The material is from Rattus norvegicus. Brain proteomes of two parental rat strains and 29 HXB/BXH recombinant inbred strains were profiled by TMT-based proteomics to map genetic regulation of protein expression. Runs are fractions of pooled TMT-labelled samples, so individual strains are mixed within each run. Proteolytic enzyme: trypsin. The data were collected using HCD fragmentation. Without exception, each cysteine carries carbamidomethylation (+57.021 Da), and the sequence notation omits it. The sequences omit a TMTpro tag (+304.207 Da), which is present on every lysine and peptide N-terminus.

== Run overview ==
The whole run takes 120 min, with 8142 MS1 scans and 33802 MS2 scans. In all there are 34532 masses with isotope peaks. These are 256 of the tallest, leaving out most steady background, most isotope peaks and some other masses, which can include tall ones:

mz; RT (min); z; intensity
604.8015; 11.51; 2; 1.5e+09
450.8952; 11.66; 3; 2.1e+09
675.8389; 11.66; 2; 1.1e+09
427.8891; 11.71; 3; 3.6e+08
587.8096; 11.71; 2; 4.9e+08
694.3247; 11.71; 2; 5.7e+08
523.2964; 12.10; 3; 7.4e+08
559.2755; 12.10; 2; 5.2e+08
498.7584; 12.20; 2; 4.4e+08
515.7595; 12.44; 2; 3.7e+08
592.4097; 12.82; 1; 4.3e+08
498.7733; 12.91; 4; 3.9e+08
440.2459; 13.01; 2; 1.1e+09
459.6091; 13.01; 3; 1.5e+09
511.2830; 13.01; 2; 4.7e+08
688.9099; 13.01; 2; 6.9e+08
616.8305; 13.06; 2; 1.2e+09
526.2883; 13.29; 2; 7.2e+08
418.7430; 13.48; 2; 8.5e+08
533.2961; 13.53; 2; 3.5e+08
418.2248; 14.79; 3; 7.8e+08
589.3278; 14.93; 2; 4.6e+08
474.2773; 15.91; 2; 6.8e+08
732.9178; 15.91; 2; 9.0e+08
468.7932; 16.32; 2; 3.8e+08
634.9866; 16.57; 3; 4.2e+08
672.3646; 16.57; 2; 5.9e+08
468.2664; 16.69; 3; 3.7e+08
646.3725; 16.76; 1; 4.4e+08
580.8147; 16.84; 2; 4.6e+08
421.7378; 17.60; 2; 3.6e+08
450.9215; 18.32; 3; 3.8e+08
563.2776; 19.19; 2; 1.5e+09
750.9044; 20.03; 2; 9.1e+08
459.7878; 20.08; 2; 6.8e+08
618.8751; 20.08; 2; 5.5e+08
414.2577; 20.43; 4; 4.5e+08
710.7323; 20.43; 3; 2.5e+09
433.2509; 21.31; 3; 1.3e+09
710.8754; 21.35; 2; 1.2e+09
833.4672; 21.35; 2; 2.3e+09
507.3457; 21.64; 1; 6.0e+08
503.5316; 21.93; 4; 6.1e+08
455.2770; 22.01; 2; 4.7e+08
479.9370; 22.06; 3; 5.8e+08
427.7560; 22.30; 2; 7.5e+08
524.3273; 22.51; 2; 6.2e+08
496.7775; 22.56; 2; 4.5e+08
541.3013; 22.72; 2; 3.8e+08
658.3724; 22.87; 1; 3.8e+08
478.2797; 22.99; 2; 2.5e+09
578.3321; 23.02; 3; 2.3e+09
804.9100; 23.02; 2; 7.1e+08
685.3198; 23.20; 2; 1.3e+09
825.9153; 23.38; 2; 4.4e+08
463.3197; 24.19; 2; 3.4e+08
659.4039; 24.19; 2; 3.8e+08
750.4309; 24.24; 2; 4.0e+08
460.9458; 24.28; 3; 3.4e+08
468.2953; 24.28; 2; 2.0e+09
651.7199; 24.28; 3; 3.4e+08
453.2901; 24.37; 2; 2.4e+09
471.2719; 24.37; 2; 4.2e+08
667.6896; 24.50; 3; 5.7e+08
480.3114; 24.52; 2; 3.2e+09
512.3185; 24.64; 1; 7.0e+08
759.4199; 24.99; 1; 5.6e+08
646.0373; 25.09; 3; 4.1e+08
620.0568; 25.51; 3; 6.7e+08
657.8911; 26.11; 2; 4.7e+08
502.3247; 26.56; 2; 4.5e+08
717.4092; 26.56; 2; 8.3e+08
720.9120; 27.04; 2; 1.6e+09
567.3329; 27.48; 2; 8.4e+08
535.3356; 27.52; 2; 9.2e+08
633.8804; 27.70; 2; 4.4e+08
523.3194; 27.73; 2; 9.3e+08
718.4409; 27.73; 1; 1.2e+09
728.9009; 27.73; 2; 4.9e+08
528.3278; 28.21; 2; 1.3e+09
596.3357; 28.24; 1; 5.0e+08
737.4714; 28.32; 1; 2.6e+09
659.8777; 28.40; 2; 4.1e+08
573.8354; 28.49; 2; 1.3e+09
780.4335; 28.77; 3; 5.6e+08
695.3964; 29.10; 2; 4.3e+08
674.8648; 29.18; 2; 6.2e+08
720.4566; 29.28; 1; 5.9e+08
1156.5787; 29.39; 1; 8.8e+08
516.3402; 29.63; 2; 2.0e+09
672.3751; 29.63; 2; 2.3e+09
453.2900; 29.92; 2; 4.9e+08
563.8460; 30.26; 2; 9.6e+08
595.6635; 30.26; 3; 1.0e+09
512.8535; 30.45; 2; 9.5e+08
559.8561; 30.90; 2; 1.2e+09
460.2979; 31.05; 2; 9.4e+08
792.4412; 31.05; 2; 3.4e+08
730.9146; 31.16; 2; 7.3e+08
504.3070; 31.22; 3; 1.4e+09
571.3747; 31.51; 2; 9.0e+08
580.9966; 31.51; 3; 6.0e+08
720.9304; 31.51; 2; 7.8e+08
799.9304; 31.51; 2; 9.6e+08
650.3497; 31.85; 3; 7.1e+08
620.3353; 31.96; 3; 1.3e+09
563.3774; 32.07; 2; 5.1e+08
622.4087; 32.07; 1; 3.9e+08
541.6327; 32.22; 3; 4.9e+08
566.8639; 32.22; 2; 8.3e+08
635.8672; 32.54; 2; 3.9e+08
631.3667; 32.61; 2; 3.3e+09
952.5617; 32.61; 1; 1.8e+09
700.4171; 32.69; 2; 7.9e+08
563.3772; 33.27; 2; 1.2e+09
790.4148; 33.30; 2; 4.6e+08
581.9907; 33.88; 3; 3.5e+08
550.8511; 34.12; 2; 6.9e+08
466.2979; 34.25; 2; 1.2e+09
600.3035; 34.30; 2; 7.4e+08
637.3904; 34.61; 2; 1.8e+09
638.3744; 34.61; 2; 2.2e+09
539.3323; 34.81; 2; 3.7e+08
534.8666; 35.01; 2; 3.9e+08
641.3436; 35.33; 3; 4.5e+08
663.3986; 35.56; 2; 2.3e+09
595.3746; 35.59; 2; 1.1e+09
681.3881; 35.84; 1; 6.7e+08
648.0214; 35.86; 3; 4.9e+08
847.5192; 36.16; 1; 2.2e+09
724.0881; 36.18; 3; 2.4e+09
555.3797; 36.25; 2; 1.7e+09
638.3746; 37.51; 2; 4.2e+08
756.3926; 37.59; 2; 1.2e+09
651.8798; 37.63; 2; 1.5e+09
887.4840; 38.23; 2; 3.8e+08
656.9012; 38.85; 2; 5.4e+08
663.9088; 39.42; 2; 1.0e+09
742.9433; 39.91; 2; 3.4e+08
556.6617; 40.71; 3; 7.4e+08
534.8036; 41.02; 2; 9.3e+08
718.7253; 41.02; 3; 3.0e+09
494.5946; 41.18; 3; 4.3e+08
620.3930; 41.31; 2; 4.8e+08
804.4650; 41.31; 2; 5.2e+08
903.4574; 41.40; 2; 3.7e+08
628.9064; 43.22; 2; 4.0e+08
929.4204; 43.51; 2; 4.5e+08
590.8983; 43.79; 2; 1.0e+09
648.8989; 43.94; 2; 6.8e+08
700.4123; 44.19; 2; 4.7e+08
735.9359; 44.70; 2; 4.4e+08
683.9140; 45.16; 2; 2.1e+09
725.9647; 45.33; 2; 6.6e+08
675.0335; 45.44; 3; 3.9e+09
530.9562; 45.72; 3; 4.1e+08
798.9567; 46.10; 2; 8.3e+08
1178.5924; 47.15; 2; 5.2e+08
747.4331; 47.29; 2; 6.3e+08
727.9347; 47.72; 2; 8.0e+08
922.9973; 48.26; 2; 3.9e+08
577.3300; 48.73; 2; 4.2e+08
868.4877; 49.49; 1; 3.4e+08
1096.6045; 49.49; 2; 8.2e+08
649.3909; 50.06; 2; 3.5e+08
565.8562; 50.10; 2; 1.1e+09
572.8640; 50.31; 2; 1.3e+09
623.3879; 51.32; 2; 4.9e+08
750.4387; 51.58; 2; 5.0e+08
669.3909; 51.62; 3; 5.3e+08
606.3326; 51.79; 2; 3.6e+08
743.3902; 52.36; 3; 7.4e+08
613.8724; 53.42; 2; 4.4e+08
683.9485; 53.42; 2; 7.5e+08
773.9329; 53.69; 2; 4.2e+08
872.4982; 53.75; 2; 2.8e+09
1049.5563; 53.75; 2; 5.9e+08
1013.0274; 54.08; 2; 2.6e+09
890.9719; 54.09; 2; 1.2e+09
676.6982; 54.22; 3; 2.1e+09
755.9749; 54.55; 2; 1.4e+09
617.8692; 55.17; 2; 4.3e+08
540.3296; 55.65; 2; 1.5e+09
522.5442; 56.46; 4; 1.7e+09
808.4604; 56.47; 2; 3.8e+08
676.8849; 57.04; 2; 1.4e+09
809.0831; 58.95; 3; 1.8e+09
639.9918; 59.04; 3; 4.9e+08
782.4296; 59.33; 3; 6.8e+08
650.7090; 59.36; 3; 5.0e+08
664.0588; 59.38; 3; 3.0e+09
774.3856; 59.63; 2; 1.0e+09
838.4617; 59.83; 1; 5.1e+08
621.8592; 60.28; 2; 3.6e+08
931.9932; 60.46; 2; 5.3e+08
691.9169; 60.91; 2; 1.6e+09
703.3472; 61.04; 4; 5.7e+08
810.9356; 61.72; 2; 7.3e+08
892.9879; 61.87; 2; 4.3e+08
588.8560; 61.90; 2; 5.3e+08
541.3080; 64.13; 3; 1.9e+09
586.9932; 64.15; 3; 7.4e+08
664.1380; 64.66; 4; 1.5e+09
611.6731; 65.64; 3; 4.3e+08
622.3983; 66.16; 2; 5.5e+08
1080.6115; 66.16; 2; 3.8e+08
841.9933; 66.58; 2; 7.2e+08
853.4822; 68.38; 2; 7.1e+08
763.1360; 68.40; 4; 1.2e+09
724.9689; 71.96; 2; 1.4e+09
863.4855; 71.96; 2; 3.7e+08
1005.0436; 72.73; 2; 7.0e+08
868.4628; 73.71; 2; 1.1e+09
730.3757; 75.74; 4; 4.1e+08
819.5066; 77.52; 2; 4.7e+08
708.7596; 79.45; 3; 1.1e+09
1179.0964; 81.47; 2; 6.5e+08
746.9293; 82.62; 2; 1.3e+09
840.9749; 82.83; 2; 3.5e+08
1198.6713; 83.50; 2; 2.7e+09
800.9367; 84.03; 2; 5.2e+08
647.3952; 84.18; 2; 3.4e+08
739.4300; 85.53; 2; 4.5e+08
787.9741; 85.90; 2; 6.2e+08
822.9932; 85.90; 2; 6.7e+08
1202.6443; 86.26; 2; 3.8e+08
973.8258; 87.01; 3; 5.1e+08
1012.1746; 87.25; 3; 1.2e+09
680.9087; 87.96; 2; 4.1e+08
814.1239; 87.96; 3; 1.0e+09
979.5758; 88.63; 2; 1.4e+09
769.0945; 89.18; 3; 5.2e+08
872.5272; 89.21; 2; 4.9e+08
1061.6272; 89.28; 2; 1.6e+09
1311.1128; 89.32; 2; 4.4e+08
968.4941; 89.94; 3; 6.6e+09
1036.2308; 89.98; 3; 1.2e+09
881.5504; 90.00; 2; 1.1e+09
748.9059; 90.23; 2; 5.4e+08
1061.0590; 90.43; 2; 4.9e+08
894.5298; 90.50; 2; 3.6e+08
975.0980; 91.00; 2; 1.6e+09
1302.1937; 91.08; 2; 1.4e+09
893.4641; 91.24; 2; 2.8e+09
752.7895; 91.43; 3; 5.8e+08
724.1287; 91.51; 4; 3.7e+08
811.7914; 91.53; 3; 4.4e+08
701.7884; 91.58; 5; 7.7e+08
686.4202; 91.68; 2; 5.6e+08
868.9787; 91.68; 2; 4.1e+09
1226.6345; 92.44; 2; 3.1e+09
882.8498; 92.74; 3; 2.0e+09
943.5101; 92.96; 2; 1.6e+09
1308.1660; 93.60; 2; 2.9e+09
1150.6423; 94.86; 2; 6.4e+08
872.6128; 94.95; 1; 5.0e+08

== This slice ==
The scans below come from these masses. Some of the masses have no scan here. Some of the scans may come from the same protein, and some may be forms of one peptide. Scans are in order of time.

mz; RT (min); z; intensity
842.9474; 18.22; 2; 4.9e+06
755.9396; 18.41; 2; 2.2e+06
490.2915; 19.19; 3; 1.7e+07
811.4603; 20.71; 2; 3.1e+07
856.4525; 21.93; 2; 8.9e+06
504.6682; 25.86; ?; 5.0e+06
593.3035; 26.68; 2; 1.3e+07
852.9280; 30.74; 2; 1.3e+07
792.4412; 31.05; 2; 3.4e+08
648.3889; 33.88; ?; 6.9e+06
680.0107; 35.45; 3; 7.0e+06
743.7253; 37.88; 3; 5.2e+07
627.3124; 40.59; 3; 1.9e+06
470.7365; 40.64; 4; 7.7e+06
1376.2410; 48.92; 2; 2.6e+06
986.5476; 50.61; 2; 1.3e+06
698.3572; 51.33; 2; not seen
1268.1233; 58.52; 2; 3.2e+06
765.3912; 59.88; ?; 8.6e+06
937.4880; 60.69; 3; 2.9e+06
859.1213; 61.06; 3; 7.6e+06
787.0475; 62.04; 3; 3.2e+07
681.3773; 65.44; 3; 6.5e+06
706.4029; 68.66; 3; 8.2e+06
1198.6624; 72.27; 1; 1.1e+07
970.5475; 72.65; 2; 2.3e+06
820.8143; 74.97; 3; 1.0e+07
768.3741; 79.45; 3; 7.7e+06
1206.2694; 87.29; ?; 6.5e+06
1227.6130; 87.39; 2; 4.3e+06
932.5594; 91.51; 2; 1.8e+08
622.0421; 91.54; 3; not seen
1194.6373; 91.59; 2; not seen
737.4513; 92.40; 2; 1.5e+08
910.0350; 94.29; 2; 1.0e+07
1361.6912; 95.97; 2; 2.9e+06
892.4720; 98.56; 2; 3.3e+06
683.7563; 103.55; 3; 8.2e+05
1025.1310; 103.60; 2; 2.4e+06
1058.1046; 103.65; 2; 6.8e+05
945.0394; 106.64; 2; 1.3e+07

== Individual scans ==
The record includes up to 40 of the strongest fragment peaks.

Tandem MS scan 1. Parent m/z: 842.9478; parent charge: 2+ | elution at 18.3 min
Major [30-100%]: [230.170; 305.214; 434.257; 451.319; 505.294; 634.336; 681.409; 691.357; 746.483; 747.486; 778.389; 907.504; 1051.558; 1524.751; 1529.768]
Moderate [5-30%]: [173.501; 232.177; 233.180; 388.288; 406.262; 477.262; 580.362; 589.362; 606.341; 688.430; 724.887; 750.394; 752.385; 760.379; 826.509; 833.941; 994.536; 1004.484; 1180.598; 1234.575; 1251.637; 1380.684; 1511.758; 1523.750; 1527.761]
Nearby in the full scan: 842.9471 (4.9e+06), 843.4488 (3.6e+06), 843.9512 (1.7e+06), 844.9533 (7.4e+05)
Top hit: EAEGSPETEK
Match confidence: 99%
From: RCG51505, isoform CRA_a (Palm3, A6IYB5)
Ions assigned: 907.504 y5, 434.257 b1, 451.319 y1, 778.389 b5, 634.336 b3, 681.409 y3, 305.214 intact tag, 505.294 b2, 691.357 b4, 1051.558 y7, 750.394 a5, 1004.484 b7, 833.941 parent-H2O^2+, 580.362 y2, 1251.637 y9, 760.379 b5-H2O, 406.262 a1, 1234.575 b9, 606.341 a3, 994.536 y6, 1180.598 y8

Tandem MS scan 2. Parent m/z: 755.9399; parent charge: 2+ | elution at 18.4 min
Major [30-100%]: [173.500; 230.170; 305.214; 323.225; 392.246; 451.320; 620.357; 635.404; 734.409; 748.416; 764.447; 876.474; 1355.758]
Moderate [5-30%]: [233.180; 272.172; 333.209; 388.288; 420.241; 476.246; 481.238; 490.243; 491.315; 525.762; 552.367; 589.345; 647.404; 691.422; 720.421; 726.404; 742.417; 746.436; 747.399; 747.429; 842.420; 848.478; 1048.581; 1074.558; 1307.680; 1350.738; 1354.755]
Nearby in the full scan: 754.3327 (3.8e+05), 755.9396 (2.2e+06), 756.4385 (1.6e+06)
Top hit: SVEQQPSK
Match confidence: 99%
From: SR-related CTD-associated factor 11 (Scaf11, A0A8I6GKB6)
Ions assigned: 635.404 y3, 876.474 b5, 305.214 intact tag, 451.320 y1, 392.246 b1, 748.416 b4, 620.357 b3, 747.429 parent-NH3^2+, 491.315 b2, 746.436 y4-NH3, 720.421 a4, 848.478 a5

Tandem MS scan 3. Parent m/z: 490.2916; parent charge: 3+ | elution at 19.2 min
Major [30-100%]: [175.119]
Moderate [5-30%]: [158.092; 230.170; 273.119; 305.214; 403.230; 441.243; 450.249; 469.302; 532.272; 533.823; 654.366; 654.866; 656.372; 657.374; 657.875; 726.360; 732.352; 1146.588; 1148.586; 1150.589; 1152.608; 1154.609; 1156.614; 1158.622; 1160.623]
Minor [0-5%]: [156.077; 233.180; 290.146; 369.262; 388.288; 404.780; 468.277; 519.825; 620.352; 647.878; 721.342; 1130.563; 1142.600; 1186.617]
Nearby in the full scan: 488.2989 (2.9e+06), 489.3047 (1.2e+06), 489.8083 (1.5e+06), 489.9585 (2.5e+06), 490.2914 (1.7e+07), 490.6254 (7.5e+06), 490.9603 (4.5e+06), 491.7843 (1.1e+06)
Top hit: KAEELDR
Match confidence: 90%
From: Secretory carrier-associated membrane protein (Scamp3, E9PTW1)
Ions assigned: 175.119 y1, 403.230 y3, 532.272 y4, 533.823 b4^2+, 158.092 y1-NH3, 469.302 b3^2+, 273.119 y2-NH3, 305.214 intact tag, 732.352 y6, 404.780 b2^2+, 369.262 b1^2+, 290.146 y2, 647.878 b6^2+

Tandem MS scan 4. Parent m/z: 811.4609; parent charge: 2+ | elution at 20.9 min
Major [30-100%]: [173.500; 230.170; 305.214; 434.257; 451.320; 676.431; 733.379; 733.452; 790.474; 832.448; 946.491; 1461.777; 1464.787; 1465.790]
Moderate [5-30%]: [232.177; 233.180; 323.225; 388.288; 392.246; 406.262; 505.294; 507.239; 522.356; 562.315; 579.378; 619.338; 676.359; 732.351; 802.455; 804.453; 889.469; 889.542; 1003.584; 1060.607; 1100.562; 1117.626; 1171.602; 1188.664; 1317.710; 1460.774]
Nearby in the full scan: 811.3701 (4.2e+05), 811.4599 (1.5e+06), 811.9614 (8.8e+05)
Top hit: EAGGGGVGGPGAK
Match confidence: 99%
From: SERPINE1 mRNA-binding protein 1 (Serbp1, Q6AXS5)
Ions assigned: 434.257 b1, 451.320 y1, 676.431 y4, 790.474 y6, 733.379 b6, 946.491 b9, 832.448 b7, 305.214 intact tag, 733.452 y5, 804.453 a7, 505.294 b2, 889.469 b8, 406.262 a1, 1117.626 y11, 676.359 b5, 1171.602 b12, 1188.664 y12, 522.356 y2, 562.315 b3, 889.542 y7, 1100.562 b11, 1003.584 y9, 1060.607 y10, 619.338 b4, 802.455 parent-H2O^2+, 579.378 y3

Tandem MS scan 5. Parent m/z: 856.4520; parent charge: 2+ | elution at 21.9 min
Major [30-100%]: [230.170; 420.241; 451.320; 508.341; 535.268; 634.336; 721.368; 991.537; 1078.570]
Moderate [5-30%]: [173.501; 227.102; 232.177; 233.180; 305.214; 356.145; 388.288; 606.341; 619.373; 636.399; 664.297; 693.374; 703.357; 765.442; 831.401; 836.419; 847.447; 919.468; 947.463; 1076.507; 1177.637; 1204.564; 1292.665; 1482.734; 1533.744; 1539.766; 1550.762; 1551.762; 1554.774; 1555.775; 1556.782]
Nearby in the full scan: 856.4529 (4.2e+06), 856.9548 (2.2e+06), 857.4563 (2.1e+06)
Top hit: DDVSPEEQGK
Match confidence: 99%
From: RCG51505, isoform CRA_a (Palm3, A6IYB5)
Ions assigned: 535.268 b2, 991.537 y6, 721.368 b4, 508.341 y2, 634.336 b3, 420.241 b1, 1078.570 y7, 451.320 y1, 636.399 y3, 305.214 intact tag, 1076.507 b7, 765.442 y4, 947.463 b6, 703.357 b4-H2O, 1177.637 y8, 693.374 a4, 1204.564 b8, 1292.665 y9, 619.373 y3-NH3, 606.341 a3, 847.447 parent-H2O^2+, 919.468 a6, 356.145 internal-PEE, 227.102 internal-PE

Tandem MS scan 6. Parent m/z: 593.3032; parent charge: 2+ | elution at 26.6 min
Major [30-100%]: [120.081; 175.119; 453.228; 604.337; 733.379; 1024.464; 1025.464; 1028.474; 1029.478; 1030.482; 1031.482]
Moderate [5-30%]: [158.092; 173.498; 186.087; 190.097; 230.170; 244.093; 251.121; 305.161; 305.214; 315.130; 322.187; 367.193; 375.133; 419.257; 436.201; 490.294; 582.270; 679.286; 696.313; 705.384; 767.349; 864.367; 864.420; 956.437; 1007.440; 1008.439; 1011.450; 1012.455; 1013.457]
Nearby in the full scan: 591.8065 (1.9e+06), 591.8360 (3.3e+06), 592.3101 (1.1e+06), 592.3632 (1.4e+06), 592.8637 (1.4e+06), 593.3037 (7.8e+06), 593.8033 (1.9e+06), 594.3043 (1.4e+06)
Top hit: NANEMFR
Match confidence: 99%
From: Cytoplasmic dynein 1 heavy chain 1 (Dync1h1, P38650)
Ions assigned: 175.119 y1, 733.379 b4, 453.228 y3, 120.081 imm. F, 604.337 b3, 305.161 y2-NH3, 419.257 b1, 158.092 y1-NH3, 864.420 b5, 490.294 b2, 767.349 y6, 322.187 y2, 305.214 intact tag, 679.286 y5-NH3, 436.201 y3-NH3, 705.384 a4, 315.130 internal-ANE, 582.270 y4, 375.133 internal-NEM, 696.313 y5

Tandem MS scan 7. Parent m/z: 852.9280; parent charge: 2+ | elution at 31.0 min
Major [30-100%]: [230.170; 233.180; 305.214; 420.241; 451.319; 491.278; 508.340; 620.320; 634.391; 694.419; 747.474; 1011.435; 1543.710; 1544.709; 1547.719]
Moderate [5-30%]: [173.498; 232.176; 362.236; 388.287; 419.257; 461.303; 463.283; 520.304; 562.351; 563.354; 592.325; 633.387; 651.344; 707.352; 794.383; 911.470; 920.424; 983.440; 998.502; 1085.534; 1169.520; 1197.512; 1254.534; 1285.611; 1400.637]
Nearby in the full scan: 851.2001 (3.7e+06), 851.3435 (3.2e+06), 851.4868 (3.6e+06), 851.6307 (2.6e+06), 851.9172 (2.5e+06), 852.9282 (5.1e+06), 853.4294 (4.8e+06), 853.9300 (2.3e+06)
Top hit: DAESSGCWGK
Match confidence: 99%
From: Catenin delta 2 (Ctnnd2, F1M787)
Ions assigned: 420.241 b1, 508.340 y2, 620.320 b3, 451.319 y1, 305.214 intact tag, 694.419 y3, 1011.435 b7, 491.278 b2, 707.352 b4, 1085.534 y7, 1285.611 y9, 911.470 y5, 794.383 b5, 983.440 a7, 592.325 a3, 998.502 y6, 1169.520 a8, 1197.512 b8, 463.283 a2, 1254.534 b9

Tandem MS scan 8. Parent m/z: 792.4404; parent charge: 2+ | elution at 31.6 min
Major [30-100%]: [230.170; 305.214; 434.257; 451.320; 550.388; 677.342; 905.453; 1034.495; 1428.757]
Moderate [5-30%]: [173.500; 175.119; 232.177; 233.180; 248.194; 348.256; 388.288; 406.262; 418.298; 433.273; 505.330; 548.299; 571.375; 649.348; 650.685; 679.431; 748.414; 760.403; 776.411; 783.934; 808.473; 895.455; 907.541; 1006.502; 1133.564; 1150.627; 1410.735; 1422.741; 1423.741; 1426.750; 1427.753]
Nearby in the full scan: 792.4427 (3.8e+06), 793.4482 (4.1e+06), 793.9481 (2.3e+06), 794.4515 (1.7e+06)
Top hit: ENEVEEVK
Match confidence: 99%
From: SERPINE1 mRNA-binding protein 1 (Serbp1, Q6AXS5)
Ions assigned: 451.320 y1, 677.342 b3, 1034.495 b6, 434.257 b1, 905.453 b5, 550.388 y2, 305.214 intact tag, 776.411 b4, 808.473 y4, 679.431 y3, 1133.564 b7, 406.262 a1, 548.299 b2, 649.348 a3, 907.541 y5, 1150.627 y7, 1006.502 a6, 748.414 a4, 783.934 parent-NH3^2+

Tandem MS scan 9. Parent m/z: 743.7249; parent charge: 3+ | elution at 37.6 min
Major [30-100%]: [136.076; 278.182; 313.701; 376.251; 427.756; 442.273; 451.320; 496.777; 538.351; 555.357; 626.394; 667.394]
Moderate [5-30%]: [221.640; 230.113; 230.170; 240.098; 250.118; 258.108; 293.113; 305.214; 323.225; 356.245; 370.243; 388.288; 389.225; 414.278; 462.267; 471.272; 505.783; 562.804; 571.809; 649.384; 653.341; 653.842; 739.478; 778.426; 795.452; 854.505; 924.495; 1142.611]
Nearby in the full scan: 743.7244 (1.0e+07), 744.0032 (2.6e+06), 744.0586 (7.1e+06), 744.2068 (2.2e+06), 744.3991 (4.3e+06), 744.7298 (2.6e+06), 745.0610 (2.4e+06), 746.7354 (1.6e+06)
Top hit: HLAIDSSNYEQESK
Match confidence: 99%
From: Metabotropic glutamate receptor 3 (Grm3, P31422)
Ions assigned: 313.701 b3^2+, 442.273 b1, 538.351 y2, 427.756 b5^2+, 626.394 b3, 555.357 b2, 451.320 y1, 278.182 b2^2+, 667.394 y3, 136.076 imm. Y, 739.478 b4, 462.267 b6-H2O^2+, 795.452 y4, 370.243 b4^2+, 471.272 b6^2+, 854.505 b5, 305.214 intact tag, 505.783 b7-H2O^2+, 778.426 y4-NH3, 414.278 a1, 562.804 b8-H2O^2+, 571.809 b8^2+, 924.495 y5, 240.098 internal-EQ-H2O, 221.640 b1^2+, 389.225 y4-H2O^2+, 649.384 y3-H2O, 653.842 b9^2+ isotope, 1142.611 b8, 258.108 internal-EQ, 653.341 b9^2+, 293.113 internal-YE, 230.113 internal-EQ-CO

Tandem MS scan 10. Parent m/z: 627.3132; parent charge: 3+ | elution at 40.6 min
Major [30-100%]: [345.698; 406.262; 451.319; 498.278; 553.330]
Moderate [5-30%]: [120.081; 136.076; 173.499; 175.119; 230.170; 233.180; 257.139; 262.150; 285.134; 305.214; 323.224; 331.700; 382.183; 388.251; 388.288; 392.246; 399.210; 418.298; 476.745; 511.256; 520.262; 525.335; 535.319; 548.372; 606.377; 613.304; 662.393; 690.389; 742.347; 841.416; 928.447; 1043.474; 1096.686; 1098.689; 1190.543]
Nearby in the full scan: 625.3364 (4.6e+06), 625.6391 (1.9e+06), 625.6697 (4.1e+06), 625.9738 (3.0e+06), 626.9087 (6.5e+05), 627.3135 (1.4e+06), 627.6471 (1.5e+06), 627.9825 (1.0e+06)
Top hit: TFHFDSVEDVHSR
Match confidence: 99%
From: Leukocyte elastase inhibitor A (Serpinb1a, Q4G075)
Ions assigned: 553.330 b2, 498.278 y4, 406.262 b1, 345.698 b3^2+, 120.081 imm. F, 928.447 y8, 305.214 intact tag, 476.745 b5^2+, 1043.474 y9, 175.119 y1, 1190.543 y10, 742.347 y6, 511.256 b6-H2O^2+, 535.319 b2-H2O, 525.335 a2, 690.389 b3, 613.304 y5, 399.210 y3, 262.150 y2, 382.183 y3-NH3, 285.134 internal-FH, 841.416 y7, 662.393 a3, 520.262 b6^2+, 257.139 internal-FH-CO

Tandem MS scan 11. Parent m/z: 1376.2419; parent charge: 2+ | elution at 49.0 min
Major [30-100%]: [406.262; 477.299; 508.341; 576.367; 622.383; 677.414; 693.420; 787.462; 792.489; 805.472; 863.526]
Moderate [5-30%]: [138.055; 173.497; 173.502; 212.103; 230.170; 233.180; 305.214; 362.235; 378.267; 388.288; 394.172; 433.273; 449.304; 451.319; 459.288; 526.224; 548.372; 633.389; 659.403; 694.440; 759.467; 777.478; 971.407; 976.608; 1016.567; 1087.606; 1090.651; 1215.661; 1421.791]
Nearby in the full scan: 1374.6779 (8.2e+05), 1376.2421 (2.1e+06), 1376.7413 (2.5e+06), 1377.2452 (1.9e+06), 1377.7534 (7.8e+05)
Top hit: TAVTQPNAGADTTENLAVANGK
Match confidence: 99%
From: Ubiquitin carboxyl-terminal hydrolase 10 (Usp10, Q3KR59)
Ions assigned: 805.472 b5, 477.299 b2, 576.367 b3, 693.420 y4, 677.414 b4, 622.383 y3, 508.341 y2, 406.262 b1, 792.489 y5, 787.462 b5-H2O, 863.526 y6, 451.319 y1, 305.214 intact tag, 548.372 a3, 1016.567 b7, 777.478 a5, 659.403 b4-H2O, 459.288 b2-H2O, 1090.651 y8, 976.608 y7, 449.304 a2, 1421.791 y11, 526.224 internal-PNAGAD, 1087.606 b8, 212.103 internal-PN, 378.267 a1, 1215.661 b10

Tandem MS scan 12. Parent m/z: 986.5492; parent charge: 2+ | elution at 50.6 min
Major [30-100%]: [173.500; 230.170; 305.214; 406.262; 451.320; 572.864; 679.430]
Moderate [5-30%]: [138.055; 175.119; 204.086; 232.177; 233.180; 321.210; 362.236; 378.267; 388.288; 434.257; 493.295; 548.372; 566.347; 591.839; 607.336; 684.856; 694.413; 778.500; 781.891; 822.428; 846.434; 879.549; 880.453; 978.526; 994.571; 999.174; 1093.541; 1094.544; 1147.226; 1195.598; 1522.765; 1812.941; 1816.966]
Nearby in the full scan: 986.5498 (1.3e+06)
Top hit: TSNTNGVDTVLDK
Match confidence: 99%
From: Long-chain fatty acid transport protein 2 (Slc27a2, P97524)
Ions assigned: 451.320 y1, 305.214 intact tag, 406.262 b1, 679.430 y3, 566.347 y2, 1094.544 b8 isotope, 607.336 b3, 978.526 b7, 1093.541 b8, 822.428 b5, 879.549 y5, 493.295 b2, 994.571 y6, 778.500 y4, 378.267 a1

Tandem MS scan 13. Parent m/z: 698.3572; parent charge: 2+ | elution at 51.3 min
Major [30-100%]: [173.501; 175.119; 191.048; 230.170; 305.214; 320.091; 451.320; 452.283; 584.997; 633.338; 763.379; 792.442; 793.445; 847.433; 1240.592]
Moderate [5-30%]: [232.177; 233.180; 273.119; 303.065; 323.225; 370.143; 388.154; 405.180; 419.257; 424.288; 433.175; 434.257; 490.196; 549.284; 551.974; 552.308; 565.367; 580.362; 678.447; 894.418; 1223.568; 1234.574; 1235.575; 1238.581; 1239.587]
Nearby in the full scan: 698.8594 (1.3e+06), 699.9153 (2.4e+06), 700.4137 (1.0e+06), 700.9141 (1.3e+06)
Top hit: EDVDMLVDR
Match confidence: 99%
From: Protein tyrosine phosphatase domain-containing protein 1 (Ptpdc1, A6J6Y8)
Ions assigned: 175.119 y1, 633.338 y5, 305.214 intact tag, 763.379 b4, 847.433 y7, 894.418 b5, 434.257 b1, 549.284 b2, 273.119 y2-NH3

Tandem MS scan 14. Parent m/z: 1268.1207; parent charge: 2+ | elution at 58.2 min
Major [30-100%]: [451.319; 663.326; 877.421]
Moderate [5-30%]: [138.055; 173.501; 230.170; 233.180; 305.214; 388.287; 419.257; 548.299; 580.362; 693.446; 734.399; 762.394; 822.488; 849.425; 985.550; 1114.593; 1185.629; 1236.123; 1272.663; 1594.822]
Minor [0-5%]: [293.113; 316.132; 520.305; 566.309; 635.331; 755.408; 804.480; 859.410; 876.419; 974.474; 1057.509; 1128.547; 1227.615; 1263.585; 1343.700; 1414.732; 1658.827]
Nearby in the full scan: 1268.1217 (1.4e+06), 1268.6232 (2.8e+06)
Top hit: NEDVDPM[Oxidation]AASAEYELEK
Match confidence: 99%
From: Neurabin-2 (Ppp1r9b, O35274)
Ions assigned: 877.421 b5, 663.326 b3, 451.319 y1, 693.446 y3, 580.362 y2, 762.394 b4, 419.257 b1, 305.214 intact tag, 1236.123 parent-CH4SO^2+, 1594.822 y12-CH4SO, 985.550 y5, 734.399 a4, 822.488 y4, 548.299 b2, 1114.593 y6, 1272.663 y8, 1185.629 y7, 849.425 a5, 520.305 a2, 1414.732 y10, 1343.700 y9, 1128.547 b8-CH4SO, 859.410 b5-H2O, 316.132 internal-PM[Oxidation]A, 804.480 y4-H2O, 1057.509 b7-CH4SO, 635.331 a3, 1658.827 y12, 1263.585 b9, 293.113 internal-EY, 974.474 b6

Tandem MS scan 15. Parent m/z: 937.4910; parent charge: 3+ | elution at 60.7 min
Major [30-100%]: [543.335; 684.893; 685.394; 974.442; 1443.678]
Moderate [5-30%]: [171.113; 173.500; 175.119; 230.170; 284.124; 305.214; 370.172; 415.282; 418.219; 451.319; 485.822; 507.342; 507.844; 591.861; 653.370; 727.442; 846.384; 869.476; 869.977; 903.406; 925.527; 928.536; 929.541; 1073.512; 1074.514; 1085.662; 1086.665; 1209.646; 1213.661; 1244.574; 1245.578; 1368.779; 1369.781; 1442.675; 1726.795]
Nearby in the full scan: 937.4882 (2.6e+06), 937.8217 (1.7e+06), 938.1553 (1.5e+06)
Top hit: SRPVILDPADPTGNVAGGNQEGWR
Match confidence: 90%
From: 2'-5'-oligoadenylate synthase 1A (Oas1a, Q05961)
Ions assigned: 543.335 b7^2+, 685.394 b10^2+ isotope, 684.893 b10^2+, 1443.678 y14 isotope, 974.442 y9, 1086.665 b7 isotope, 1085.662 b7, 1442.675 y14, 903.406 y8, 418.219 y3, 175.119 y1, 1369.781 b10 isotope, 869.977 b14^2+ isotope, 1245.578 y12 isotope, 1368.779 b10, 284.124 internal-DPA, 1074.514 y10 isotope, 869.476 b14^2+, 1244.574 y12, 305.214 intact tag, 1073.512 y10, 370.172 internal-PTGN, 727.442 b4-NH3, 485.822 b6^2+, 591.861 b8^2+, 846.384 y7, 171.113 internal-VA

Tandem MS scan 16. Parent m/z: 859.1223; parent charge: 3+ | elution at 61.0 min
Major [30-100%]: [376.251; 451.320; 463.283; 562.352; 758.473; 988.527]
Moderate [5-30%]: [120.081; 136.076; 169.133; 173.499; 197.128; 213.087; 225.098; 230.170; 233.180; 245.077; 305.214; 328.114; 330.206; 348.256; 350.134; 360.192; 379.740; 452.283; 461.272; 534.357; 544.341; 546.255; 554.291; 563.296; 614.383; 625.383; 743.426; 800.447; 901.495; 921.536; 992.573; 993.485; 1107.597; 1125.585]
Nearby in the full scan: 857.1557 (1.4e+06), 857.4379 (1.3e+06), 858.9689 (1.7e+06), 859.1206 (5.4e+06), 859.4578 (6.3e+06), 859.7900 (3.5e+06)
Top hit: ASVPVYADETLHSTGEYK
Match confidence: 99%
From: Adherens junction-associated protein 1 (Ajap1, Q4W8E7)
Ions assigned: 562.352 b3, 758.473 b5, 463.283 b2, 376.251 b1, 451.320 y1, 988.527 y6, 136.076 imm. Y, 901.495 y5, 614.383 y2, 305.214 intact tag, 800.447 y4, 546.255 internal-PVYAD, 534.357 a3, 544.341 b3-H2O, 921.536 b6, 1125.585 y7, 225.098 internal-HS, 350.134 internal-YAD, 563.296 y7^2+, 348.256 a1, 1107.597 b8, 360.192 internal-PVY, 197.128 internal-VP, 554.291 y7-H2O^2+, 992.573 b7, 245.077 internal-DE, 169.133 internal-VP-CO, 743.426 y3

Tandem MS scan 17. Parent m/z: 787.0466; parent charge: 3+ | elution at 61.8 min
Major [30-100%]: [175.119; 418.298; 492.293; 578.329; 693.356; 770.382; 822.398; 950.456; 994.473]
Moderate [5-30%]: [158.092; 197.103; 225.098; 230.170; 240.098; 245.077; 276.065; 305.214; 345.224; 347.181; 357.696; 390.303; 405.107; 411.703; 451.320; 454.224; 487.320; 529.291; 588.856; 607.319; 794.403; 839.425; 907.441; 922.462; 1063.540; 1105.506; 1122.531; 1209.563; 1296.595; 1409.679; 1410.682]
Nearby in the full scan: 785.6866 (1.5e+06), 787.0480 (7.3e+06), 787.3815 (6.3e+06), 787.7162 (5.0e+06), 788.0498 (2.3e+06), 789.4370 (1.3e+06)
Top hit: LCDEQLSSQSHYDFGLR
Match confidence: 99%
From: Cytoplasmic dynein 1 heavy chain 1 (Dync1h1, P38650)
Ions assigned: 492.293 y4, 693.356 b3, 418.298 b1, 822.398 b4, 950.456 b5, 578.329 b2, 770.382 y6, 175.119 y1, 994.473 y8, 1296.595 y11, 607.319 y5, 907.441 y7, 245.077 internal-DE, 1209.563 y10, 305.214 intact tag, 345.224 y3, 454.224 y7^2+, 390.303 a1, 276.065 internal-CD, 225.098 internal-SH, 922.462 a5, 1063.540 b6, 405.107 internal-CDE, 794.403 a4, 1410.682 y12 isotope, 1409.679 y12, 1122.531 y9, 158.092 y1-NH3, 197.103 internal-SH-CO, 1105.506 y9-NH3

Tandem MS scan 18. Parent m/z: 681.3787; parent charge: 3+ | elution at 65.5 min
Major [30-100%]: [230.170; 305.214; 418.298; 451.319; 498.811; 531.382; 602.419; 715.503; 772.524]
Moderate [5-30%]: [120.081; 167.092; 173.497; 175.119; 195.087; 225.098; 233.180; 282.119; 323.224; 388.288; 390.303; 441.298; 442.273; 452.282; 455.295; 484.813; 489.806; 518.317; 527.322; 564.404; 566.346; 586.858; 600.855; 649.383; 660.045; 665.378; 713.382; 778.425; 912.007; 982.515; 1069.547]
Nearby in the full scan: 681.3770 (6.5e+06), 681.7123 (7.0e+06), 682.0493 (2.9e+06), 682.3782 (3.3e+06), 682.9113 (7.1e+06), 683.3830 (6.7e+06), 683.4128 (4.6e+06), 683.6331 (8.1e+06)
Top hit: IIALGHSGFEM[Oxidation]DK
Match confidence: 99%
From: 5'-nucleotidase (Nt5e, P21588)
Ions assigned: 772.524 b5, 451.319 y1, 602.419 b3, 418.298 b1, 531.382 b2, 305.214 intact tag, 715.503 b4, 498.811 b7^2+, 390.303 a1, 455.295 b6^2+, 566.346 y2, 527.322 b8^2+, 649.383 y3-CH4SO, 518.317 b8-H2O^2+, 120.081 imm. F, 489.806 b7-H2O^2+, 778.425 y4-CH4SO, 1069.547 y7-CH4SO, 167.092 internal-GH-CO, 982.515 y6-CH4SO, 600.855 b9^2+, 195.087 internal-GH, 713.382 y3, 225.098 internal-HS, 665.378 b10^2+, 660.045 parent-CH4SO^3+, 282.119 internal-GHS

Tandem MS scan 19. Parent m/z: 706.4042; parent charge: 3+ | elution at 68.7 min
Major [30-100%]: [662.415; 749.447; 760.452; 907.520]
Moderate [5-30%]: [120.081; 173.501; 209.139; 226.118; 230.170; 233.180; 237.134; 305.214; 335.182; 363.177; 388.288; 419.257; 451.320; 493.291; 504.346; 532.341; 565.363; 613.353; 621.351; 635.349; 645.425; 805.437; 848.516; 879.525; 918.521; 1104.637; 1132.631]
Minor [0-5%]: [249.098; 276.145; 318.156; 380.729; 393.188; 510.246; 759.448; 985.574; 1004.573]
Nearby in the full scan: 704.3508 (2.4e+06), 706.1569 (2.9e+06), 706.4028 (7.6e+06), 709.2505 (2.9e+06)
Top hit: NILDFPQHVSPNK
Match confidence: 99%
From: Thimet oligopeptidase (Thop1, P24155)
Ions assigned: 760.452 b4, 749.447 y4, 907.520 b5, 662.415 y3, 1132.631 b7, 532.341 b2, 451.320 y1, 120.081 imm. F, 419.257 b1, 226.118 internal-PQ, 645.425 b3, 305.214 intact tag, 565.363 y2, 848.516 y5, 237.134 internal-HV, 209.139 internal-HV-CO, 635.349 b8^2+, 879.525 a5, 504.346 a2, 363.177 internal-PQH, 493.291 y6^2+, 1104.637 a7, 985.574 y6, 1004.573 b6, 510.246 internal-FPQH

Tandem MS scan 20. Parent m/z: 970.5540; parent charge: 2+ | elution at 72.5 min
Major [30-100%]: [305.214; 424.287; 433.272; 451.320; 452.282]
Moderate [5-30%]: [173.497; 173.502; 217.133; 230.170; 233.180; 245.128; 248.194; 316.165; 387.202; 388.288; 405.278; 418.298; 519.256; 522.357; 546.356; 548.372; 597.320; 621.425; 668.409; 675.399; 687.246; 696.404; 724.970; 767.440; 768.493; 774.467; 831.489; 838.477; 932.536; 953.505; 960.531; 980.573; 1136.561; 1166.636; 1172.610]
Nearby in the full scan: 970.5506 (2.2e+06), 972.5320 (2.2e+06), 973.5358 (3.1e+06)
Top hit: QLEVGEPDFVAK
Match confidence: 99%
From: Similar to human chromosome 14 open reading frame 119 (C15h14orf119, B0BN25)
Ions assigned: 433.272 b1, 451.320 y1, 305.214 intact tag, 675.399 b3, 980.573 y6, 522.357 y2, 960.531 b6, 546.356 b2, 774.467 b4, 768.493 y4, 831.489 b5, 405.278 a1, 621.425 y3, 1166.636 y8, 932.536 a6, 1172.610 b8

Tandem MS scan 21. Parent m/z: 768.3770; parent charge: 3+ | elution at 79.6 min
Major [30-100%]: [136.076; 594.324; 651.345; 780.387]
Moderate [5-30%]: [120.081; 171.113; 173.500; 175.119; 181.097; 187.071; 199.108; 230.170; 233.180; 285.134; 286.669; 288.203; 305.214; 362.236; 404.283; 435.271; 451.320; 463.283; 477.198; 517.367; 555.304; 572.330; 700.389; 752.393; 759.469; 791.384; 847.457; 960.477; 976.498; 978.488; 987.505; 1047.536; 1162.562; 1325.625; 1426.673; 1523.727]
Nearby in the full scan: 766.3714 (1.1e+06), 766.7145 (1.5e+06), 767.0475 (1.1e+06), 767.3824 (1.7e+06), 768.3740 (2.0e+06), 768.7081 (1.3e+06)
Top hit: GTMGEPTYDAEFQHFLR
Match confidence: 99%
From: Cytoplasmic dynein 1 heavy chain 1 (Dync1h1, P38650)
Ions assigned: 780.387 b5, 651.345 b4, 136.076 imm. Y, 594.324 b3, 1047.536 y8, 1162.562 y9, 572.330 y4, 847.457 y6, 463.283 b2, 752.393 a5, 477.198 internal-PTYD, 175.119 y1, 171.113 internal-PT-CO, 435.271 y3, 976.498 y7, 199.108 internal-PT, 1325.625 y10, 305.214 intact tag, 288.203 y2, 700.389 y5, 285.134 internal-HF, 181.097 internal-PT-H2O, 120.081 imm. F, 187.071 internal-GE, 362.236 b1, 960.477 b7-H2O, 1426.673 y11, 1523.727 y12, 555.304 y4-NH3, 286.669 y4^2+, 978.488 b7

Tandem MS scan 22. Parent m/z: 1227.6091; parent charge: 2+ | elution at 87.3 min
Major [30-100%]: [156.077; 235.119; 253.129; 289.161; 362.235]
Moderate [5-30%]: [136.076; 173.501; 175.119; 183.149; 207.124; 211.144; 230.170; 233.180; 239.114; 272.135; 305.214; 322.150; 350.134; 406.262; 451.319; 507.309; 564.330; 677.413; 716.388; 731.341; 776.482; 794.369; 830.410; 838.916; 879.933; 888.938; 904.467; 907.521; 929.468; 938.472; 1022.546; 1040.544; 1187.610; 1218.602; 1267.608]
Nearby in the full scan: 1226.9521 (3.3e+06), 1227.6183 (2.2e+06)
Top hit: GPGTSAEFSEFPLVNVNDNR
Match confidence: 90%
From: Zinc finger protein 148 (Znf148, Q62806)
Ions assigned: 289.161 y2, 362.235 b1, 1040.544 y9, 305.214 intact tag, 904.467 b7, 175.119 y1, 731.341 y6, 1187.610 y10, 272.135 y2-NH3, 1218.602 parent-H2O^2+, 830.410 y7, 1267.608 b10

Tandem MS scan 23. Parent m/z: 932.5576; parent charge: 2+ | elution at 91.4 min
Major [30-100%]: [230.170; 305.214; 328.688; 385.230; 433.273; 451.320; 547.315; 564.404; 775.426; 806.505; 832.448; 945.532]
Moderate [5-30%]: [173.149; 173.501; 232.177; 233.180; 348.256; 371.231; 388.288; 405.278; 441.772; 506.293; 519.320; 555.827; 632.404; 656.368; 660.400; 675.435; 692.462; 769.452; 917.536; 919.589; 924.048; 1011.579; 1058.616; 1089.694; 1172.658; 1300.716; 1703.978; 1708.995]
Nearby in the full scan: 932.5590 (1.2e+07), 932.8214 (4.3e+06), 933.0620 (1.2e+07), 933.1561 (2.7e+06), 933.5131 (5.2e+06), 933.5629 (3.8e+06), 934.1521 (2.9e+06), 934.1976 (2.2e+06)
Top hit: QNLDGLLNQLK
Match confidence: 99%
From: Cytoplasmic dynein 1 heavy chain 1 (Dync1h1, P38650)
Ions assigned: 451.320 y1, 775.426 b4, 433.273 b1, 945.532 b6, 564.404 y2, 305.214 intact tag, 806.505 y4, 832.448 b5, 547.315 b2, 1089.694 y7, 1058.616 b7, 917.536 a6, 919.589 y5, 660.400 b3, 692.462 y3, 1172.658 b8, 405.278 a1, 924.048 parent-NH3^2+, 632.404 a3, 1300.716 b9, 675.435 y3-NH3, 519.320 a2

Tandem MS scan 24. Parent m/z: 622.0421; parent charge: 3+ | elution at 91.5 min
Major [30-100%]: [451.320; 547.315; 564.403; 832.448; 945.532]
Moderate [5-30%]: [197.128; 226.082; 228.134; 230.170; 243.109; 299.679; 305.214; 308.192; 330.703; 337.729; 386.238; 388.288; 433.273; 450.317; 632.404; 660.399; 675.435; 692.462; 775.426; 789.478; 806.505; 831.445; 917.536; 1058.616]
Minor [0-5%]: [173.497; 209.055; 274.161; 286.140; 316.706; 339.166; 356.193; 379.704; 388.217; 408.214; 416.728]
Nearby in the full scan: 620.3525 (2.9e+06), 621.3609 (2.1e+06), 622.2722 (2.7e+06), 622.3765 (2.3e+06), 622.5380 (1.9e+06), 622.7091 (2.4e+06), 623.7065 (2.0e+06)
Same neutral mass as scan 23, at another charge and at about the same time. Shared peaks include that scan's b4, b5, b6, b7, y1, y2, y3 and y4.
Top hit: QNLDGLLNQLK
Match confidence: 99%
From: Cytoplasmic dynein 1 heavy chain 1 (Dync1h1, P38650)
Ions assigned: 832.448 b5, 451.320 y1, 564.403 y2, 547.315 b2, 945.532 b6, 433.273 b1, 775.426 b4, 917.536 a6, 305.214 intact tag, 660.399 b3, 806.505 y4, 243.109 internal-NQ, 228.134 internal-NL, 692.462 y3, 675.435 y3-NH3, 1058.616 b7, 789.478 y4-NH3, 632.404 a3, 356.193 internal-LNQ, 286.140 internal-LDG

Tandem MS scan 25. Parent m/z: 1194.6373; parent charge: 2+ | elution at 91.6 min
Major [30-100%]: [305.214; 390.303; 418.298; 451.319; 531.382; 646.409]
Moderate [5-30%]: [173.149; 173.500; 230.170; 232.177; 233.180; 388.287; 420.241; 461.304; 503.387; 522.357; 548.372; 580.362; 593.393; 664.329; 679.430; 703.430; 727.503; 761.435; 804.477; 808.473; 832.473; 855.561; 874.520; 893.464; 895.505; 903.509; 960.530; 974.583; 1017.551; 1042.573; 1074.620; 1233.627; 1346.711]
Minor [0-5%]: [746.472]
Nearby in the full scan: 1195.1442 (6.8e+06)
Top hit: LLDGEAGGSELFSEVEK
Match confidence: 99%
From: RCG51505, isoform CRA_a (Palm3, A6IYB5)
Ions assigned: 418.298 b1, 451.319 y1, 531.382 b2, 646.409 b3, 305.214 intact tag, 390.303 a1, 580.362 y2, 832.473 b5, 895.505 y5, 679.430 y3, 1042.573 y6, 903.509 b6, 1233.627 b10, 503.387 a2, 804.477 a5, 1346.711 b11, 703.430 b4, 808.473 y4, 1017.551 b8, 960.530 b7

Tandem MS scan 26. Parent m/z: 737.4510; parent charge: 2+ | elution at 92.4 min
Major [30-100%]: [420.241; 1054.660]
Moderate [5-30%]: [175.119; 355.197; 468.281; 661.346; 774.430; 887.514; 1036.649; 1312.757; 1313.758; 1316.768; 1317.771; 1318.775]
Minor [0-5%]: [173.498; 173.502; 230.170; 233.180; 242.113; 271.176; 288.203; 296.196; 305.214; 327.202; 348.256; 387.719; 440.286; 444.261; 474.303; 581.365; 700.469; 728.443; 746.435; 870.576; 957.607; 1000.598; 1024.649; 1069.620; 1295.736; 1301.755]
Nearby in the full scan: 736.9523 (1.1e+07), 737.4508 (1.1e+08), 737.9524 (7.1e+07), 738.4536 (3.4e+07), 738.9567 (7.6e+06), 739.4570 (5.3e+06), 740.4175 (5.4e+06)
Top hit: DPSGLLISVIR
Match confidence: 99%
From: Exocyst complex component 4 (Exoc4, Q62824)
Ions assigned: 1054.660 y10, 420.241 b1, 175.119 y1, 774.430 b5, 887.514 b6, 468.281 internal-PSGLL, 355.197 internal-PSGL, 661.346 b4, 1036.649 y10-H2O, 581.365 internal-PSGLLI, 271.176 y2-NH3, 474.303 y4, 288.203 y2, 1069.620 b8-H2O, 870.576 y8, 728.443 parent-H2O^2+, 305.214 intact tag, 700.469 y6, 242.113 internal-PSG, 957.607 y9, 746.435 a5, 1000.598 b7

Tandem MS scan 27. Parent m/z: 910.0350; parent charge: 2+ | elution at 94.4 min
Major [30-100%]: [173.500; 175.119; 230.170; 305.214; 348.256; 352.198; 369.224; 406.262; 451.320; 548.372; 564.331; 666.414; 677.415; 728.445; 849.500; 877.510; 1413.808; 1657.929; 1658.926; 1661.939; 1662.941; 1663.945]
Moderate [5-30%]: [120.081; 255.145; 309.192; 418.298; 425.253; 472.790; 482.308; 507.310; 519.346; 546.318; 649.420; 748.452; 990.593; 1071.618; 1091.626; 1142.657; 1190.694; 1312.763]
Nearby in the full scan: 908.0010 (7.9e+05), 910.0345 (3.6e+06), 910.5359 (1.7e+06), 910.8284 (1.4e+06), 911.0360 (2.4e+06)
Top hit: TTGIATIEVFLPPR
Match confidence: 99%
From: Negative regulator of ubiquitin-like proteins 1 (Nub1, A0ABK0LZ87)
Ions assigned: 369.224 y3, 352.198 y3-NH3, 406.262 b1, 305.214 intact tag, 728.445 y6, 677.415 b4, 1413.808 y13, 175.119 y1, 849.500 b6, 564.331 b3, 1142.657 y10, 1091.626 b8, 748.452 b5, 1312.763 y12, 1071.618 y9, 482.308 y4, 255.145 y2-NH3, 546.318 b3-H2O, 649.420 a4, 120.081 imm. F, 1190.694 b9, 507.310 b2

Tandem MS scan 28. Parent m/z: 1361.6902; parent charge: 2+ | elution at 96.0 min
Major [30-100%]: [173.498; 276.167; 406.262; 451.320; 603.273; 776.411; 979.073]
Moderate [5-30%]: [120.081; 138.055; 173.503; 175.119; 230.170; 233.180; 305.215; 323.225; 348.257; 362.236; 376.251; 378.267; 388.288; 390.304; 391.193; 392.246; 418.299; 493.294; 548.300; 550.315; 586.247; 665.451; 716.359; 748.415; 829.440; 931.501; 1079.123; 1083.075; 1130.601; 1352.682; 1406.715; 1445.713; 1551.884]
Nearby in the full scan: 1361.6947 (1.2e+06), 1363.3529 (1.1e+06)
Top hit: TSGPEPQSLDEFTSLLIPDDTR
Match confidence: 99%
From: E3 ubiquitin-protein ligase HERC2 (Herc2, A0A0G2JUC9)
Ions assigned: 276.167 y2, 603.273 y5, 406.262 b1, 776.411 b5, 305.215 intact tag, 391.193 y3, 175.119 y1, 378.267 a1, 748.415 a5, 493.294 b2, 716.359 y6, 586.247 y5-NH3, 550.315 b3, 1406.715 y12, 1352.682 parent-H2O^2+, 829.440 y7, 120.081 imm. F, 1445.713 b11, 1130.601 y10

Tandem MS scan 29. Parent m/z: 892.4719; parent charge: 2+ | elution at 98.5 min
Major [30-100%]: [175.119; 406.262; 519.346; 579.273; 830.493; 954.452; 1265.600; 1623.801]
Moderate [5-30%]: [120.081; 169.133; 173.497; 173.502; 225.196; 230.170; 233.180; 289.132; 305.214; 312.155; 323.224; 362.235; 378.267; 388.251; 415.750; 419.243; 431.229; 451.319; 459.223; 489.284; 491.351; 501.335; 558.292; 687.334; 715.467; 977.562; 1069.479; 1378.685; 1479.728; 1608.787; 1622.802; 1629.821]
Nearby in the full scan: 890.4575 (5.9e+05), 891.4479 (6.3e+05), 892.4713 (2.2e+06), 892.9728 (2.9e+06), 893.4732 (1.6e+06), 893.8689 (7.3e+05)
Top hit: TLPVDFVECLMR
Match confidence: 99%
From: Formin-like 2 (Fmnl2, A0ABK0LBX3)
Ions assigned: 954.452 y7, 406.262 b1, 1265.600 y10, 519.346 b2, 175.119 y1, 830.493 b5, 579.273 y4, 312.155 internal-PVD, 305.214 intact tag, 1378.685 y11, 120.081 imm. F, 491.351 a2, 459.223 internal-PVDF, 378.267 a1, 977.562 b6, 1069.479 y8, 558.292 internal-PVDFV, 501.335 b2-H2O, 687.334 internal-PVDFVE, 715.467 b4, 289.132 y2-NH3, 419.243 y3

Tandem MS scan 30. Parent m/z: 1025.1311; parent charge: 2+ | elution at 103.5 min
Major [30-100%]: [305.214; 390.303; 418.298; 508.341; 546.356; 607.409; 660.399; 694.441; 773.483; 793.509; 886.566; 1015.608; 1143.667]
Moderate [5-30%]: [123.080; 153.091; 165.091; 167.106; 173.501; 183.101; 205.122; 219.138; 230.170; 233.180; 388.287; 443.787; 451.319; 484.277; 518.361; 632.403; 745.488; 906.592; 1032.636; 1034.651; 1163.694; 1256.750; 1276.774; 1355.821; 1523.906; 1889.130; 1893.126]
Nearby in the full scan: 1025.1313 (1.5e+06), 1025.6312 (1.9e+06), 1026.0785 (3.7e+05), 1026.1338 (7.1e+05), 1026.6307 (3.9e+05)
Top hit: LQNILEQIVSVGK
Match confidence: 99%
From: Glutamate receptor 4 (Gria4, P19493)
Ions assigned: 508.341 y2, 660.399 b3, 773.483 b4, 418.298 b1, 694.441 y4, 1143.667 b7, 886.566 b5, 1015.608 b6, 793.509 y5, 546.356 b2, 305.214 intact tag, 390.303 a1, 607.409 y3, 745.488 a4, 451.319 y1, 1256.750 b8, 1355.821 b9, 906.592 y6, 1276.774 y9, 1034.651 y7, 1163.694 y8, 632.403 a3, 1523.906 b11-H2O, 484.277 internal-ILEQ, 518.361 a2

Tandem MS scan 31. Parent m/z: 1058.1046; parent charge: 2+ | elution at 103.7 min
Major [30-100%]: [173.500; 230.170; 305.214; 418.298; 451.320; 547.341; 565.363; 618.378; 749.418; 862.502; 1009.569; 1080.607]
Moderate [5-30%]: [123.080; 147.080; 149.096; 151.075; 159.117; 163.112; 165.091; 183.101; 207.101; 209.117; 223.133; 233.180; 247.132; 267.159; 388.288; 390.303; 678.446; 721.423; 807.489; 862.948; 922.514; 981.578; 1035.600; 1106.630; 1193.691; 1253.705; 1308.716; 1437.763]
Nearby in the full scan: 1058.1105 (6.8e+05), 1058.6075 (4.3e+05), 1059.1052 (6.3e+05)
Top hit: LEAMLFAIDEINK
Match confidence: 99%
From: Metabotropic glutamate receptor 3 (Grm3, P31422)
Ions assigned: 749.418 b4, 862.502 b5, 618.378 b3, 418.298 b1, 547.341 b2, 565.363 y2, 451.320 y1, 305.214 intact tag, 1080.607 b7, 1009.569 b6, 390.303 a1, 922.514 y5, 678.446 y3, 1106.630 y7, 807.489 y4, 1193.691 b8, 1253.705 y8, 721.423 a4, 1308.716 b9, 981.578 a6, 1035.600 y6, 1437.763 b10

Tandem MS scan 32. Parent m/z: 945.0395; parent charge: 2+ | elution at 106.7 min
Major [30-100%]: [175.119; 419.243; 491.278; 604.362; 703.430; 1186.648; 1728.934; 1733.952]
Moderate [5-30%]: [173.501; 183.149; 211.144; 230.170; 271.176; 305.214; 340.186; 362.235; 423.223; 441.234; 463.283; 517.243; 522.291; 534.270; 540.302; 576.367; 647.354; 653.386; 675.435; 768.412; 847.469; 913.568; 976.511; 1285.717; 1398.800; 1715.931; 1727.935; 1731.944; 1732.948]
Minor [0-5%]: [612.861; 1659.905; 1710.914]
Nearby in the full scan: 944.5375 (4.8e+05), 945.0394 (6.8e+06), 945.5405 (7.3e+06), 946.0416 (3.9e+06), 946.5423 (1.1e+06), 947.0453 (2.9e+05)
Top hit: GELVPLETVLDMLR
Match confidence: 99%
From: Adenylate kinase isoenzyme 1 (Ak1, P39069)
Ions assigned: 703.430 b4, 419.243 y3, 1186.648 y10, 604.362 b3, 491.278 b2, 175.119 y1, 847.469 y7, 340.186 internal-PLE, 1398.800 y12, 576.367 a3, 1285.717 y11, 675.435 a4, 362.235 b1, 463.283 a2, 534.270 y4, 441.234 internal-PLET, 271.176 y2-NH3, 647.354 y5, 540.302 internal-PLETV, 976.511 y8, 183.149 internal-PL-CO, 305.214 intact tag, 913.568 b6, 653.386 internal-PLETVL, 517.243 y4-NH3, 211.144 internal-PL

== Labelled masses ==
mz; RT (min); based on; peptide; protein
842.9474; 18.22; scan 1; EAEGSPETEK; Palm3
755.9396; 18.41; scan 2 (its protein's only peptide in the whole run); SVEQQPSK; Scaf11 (rests on one peptide)
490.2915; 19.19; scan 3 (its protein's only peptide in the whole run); KAEELDR; Scamp3 (rests on one peptide)
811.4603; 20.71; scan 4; EAGGGGVGGPGAK; Serbp1
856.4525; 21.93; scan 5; DDVSPEEQGK; Palm3
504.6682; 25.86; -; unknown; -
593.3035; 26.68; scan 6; NANEMFR; Dync1h1
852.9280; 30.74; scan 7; DAESSGCWGK; Ctnnd2
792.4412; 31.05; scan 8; ENEVEEVK; Serbp1
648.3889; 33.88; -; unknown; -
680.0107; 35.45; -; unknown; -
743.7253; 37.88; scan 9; HLAIDSSNYEQESK; Grm3
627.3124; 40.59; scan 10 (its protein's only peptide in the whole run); TFHFDSVEDVHSR; Serpinb1a (rests on one peptide)
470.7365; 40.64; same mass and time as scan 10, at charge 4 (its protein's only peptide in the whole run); TFHFDSVEDVHSR; Serpinb1a (rests on one peptide)
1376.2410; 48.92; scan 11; TAVTQPNAGADTTENLAVANGK; Usp10
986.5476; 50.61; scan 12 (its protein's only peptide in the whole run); TSNTNGVDTVLDK; Slc27a2 (rests on one peptide)
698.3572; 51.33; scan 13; EDVDMLVDR; Ptpdc1
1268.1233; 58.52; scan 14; NEDVDPM[Oxidation]AASAEYELEK; Ppp1r9b
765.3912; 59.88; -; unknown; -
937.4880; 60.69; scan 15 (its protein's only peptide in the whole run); SRPVILDPADPTGNVAGGNQEGWR; Oas1a (rests on one peptide)
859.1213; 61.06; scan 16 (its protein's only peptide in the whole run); ASVPVYADETLHSTGEYK; Ajap1 (rests on one peptide)
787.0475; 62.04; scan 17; LCDEQLSSQSHYDFGLR; Dync1h1
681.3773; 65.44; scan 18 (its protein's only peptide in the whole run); IIALGHSGFEM[Oxidation]DK; Nt5e (rests on one peptide)
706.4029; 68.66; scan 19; NILDFPQHVSPNK; Thop1
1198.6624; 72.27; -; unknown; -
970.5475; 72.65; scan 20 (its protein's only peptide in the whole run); QLEVGEPDFVAK; C15h14orf119 (rests on one peptide)
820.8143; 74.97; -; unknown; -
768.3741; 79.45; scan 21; GTMGEPTYDAEFQHFLR; Dync1h1
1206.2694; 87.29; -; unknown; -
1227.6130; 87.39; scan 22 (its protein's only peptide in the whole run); GPGTSAEFSEFPLVNVNDNR; Znf148 (rests on one peptide)
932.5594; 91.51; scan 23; QNLDGLLNQLK; Dync1h1
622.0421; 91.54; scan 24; QNLDGLLNQLK; Dync1h1
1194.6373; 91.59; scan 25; LLDGEAGGSELFSEVEK; Palm3
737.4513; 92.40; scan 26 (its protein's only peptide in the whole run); DPSGLLISVIR; Exoc4 (rests on one peptide)
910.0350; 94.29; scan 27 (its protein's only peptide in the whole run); TTGIATIEVFLPPR; Nub1 (rests on one peptide)
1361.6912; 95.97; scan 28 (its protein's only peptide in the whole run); TSGPEPQSLDEFTSLLIPDDTR; Herc2 (rests on one peptide)
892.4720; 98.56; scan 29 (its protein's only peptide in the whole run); TLPVDFVECLMR; Fmnl2 (rests on one peptide)
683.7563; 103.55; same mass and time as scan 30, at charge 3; LQNILEQIVSVGK; Gria4
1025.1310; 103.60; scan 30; LQNILEQIVSVGK; Gria4
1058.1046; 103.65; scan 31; LEAMLFAIDEINK; Grm3
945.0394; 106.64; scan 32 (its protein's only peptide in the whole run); GELVPLETVLDMLR; Ak1 (rests on one peptide)

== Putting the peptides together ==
- Scans 1, 5 and 25: 3 peptides of RCG51505, isoform CRA_a (Palm3, A6IYB5). These scans cover residues 499-508, 575-591 and 597-606 of its 733 residues.
- Scans 4 and 8: 2 peptides of SERPINE1 mRNA-binding protein 1 (Serbp1, Q6AXS5). These scans cover residues 40-52 and 273-280 of its 407 residues.
- Scans 6, 17, 21, 23 and 24: 4 peptides of Cytoplasmic dynein 1 heavy chain 1 (Dync1h1, P38650). These scans cover residues 575-581, 1359-1369, 2073-2089 and 3892-3908 of its 4644 residues.
- Scans 9 and 31: 2 peptides of Metabotropic glutamate receptor 3 (Grm3, P31422). These scans cover residues 69-81 and 376-389 of its 879 residues.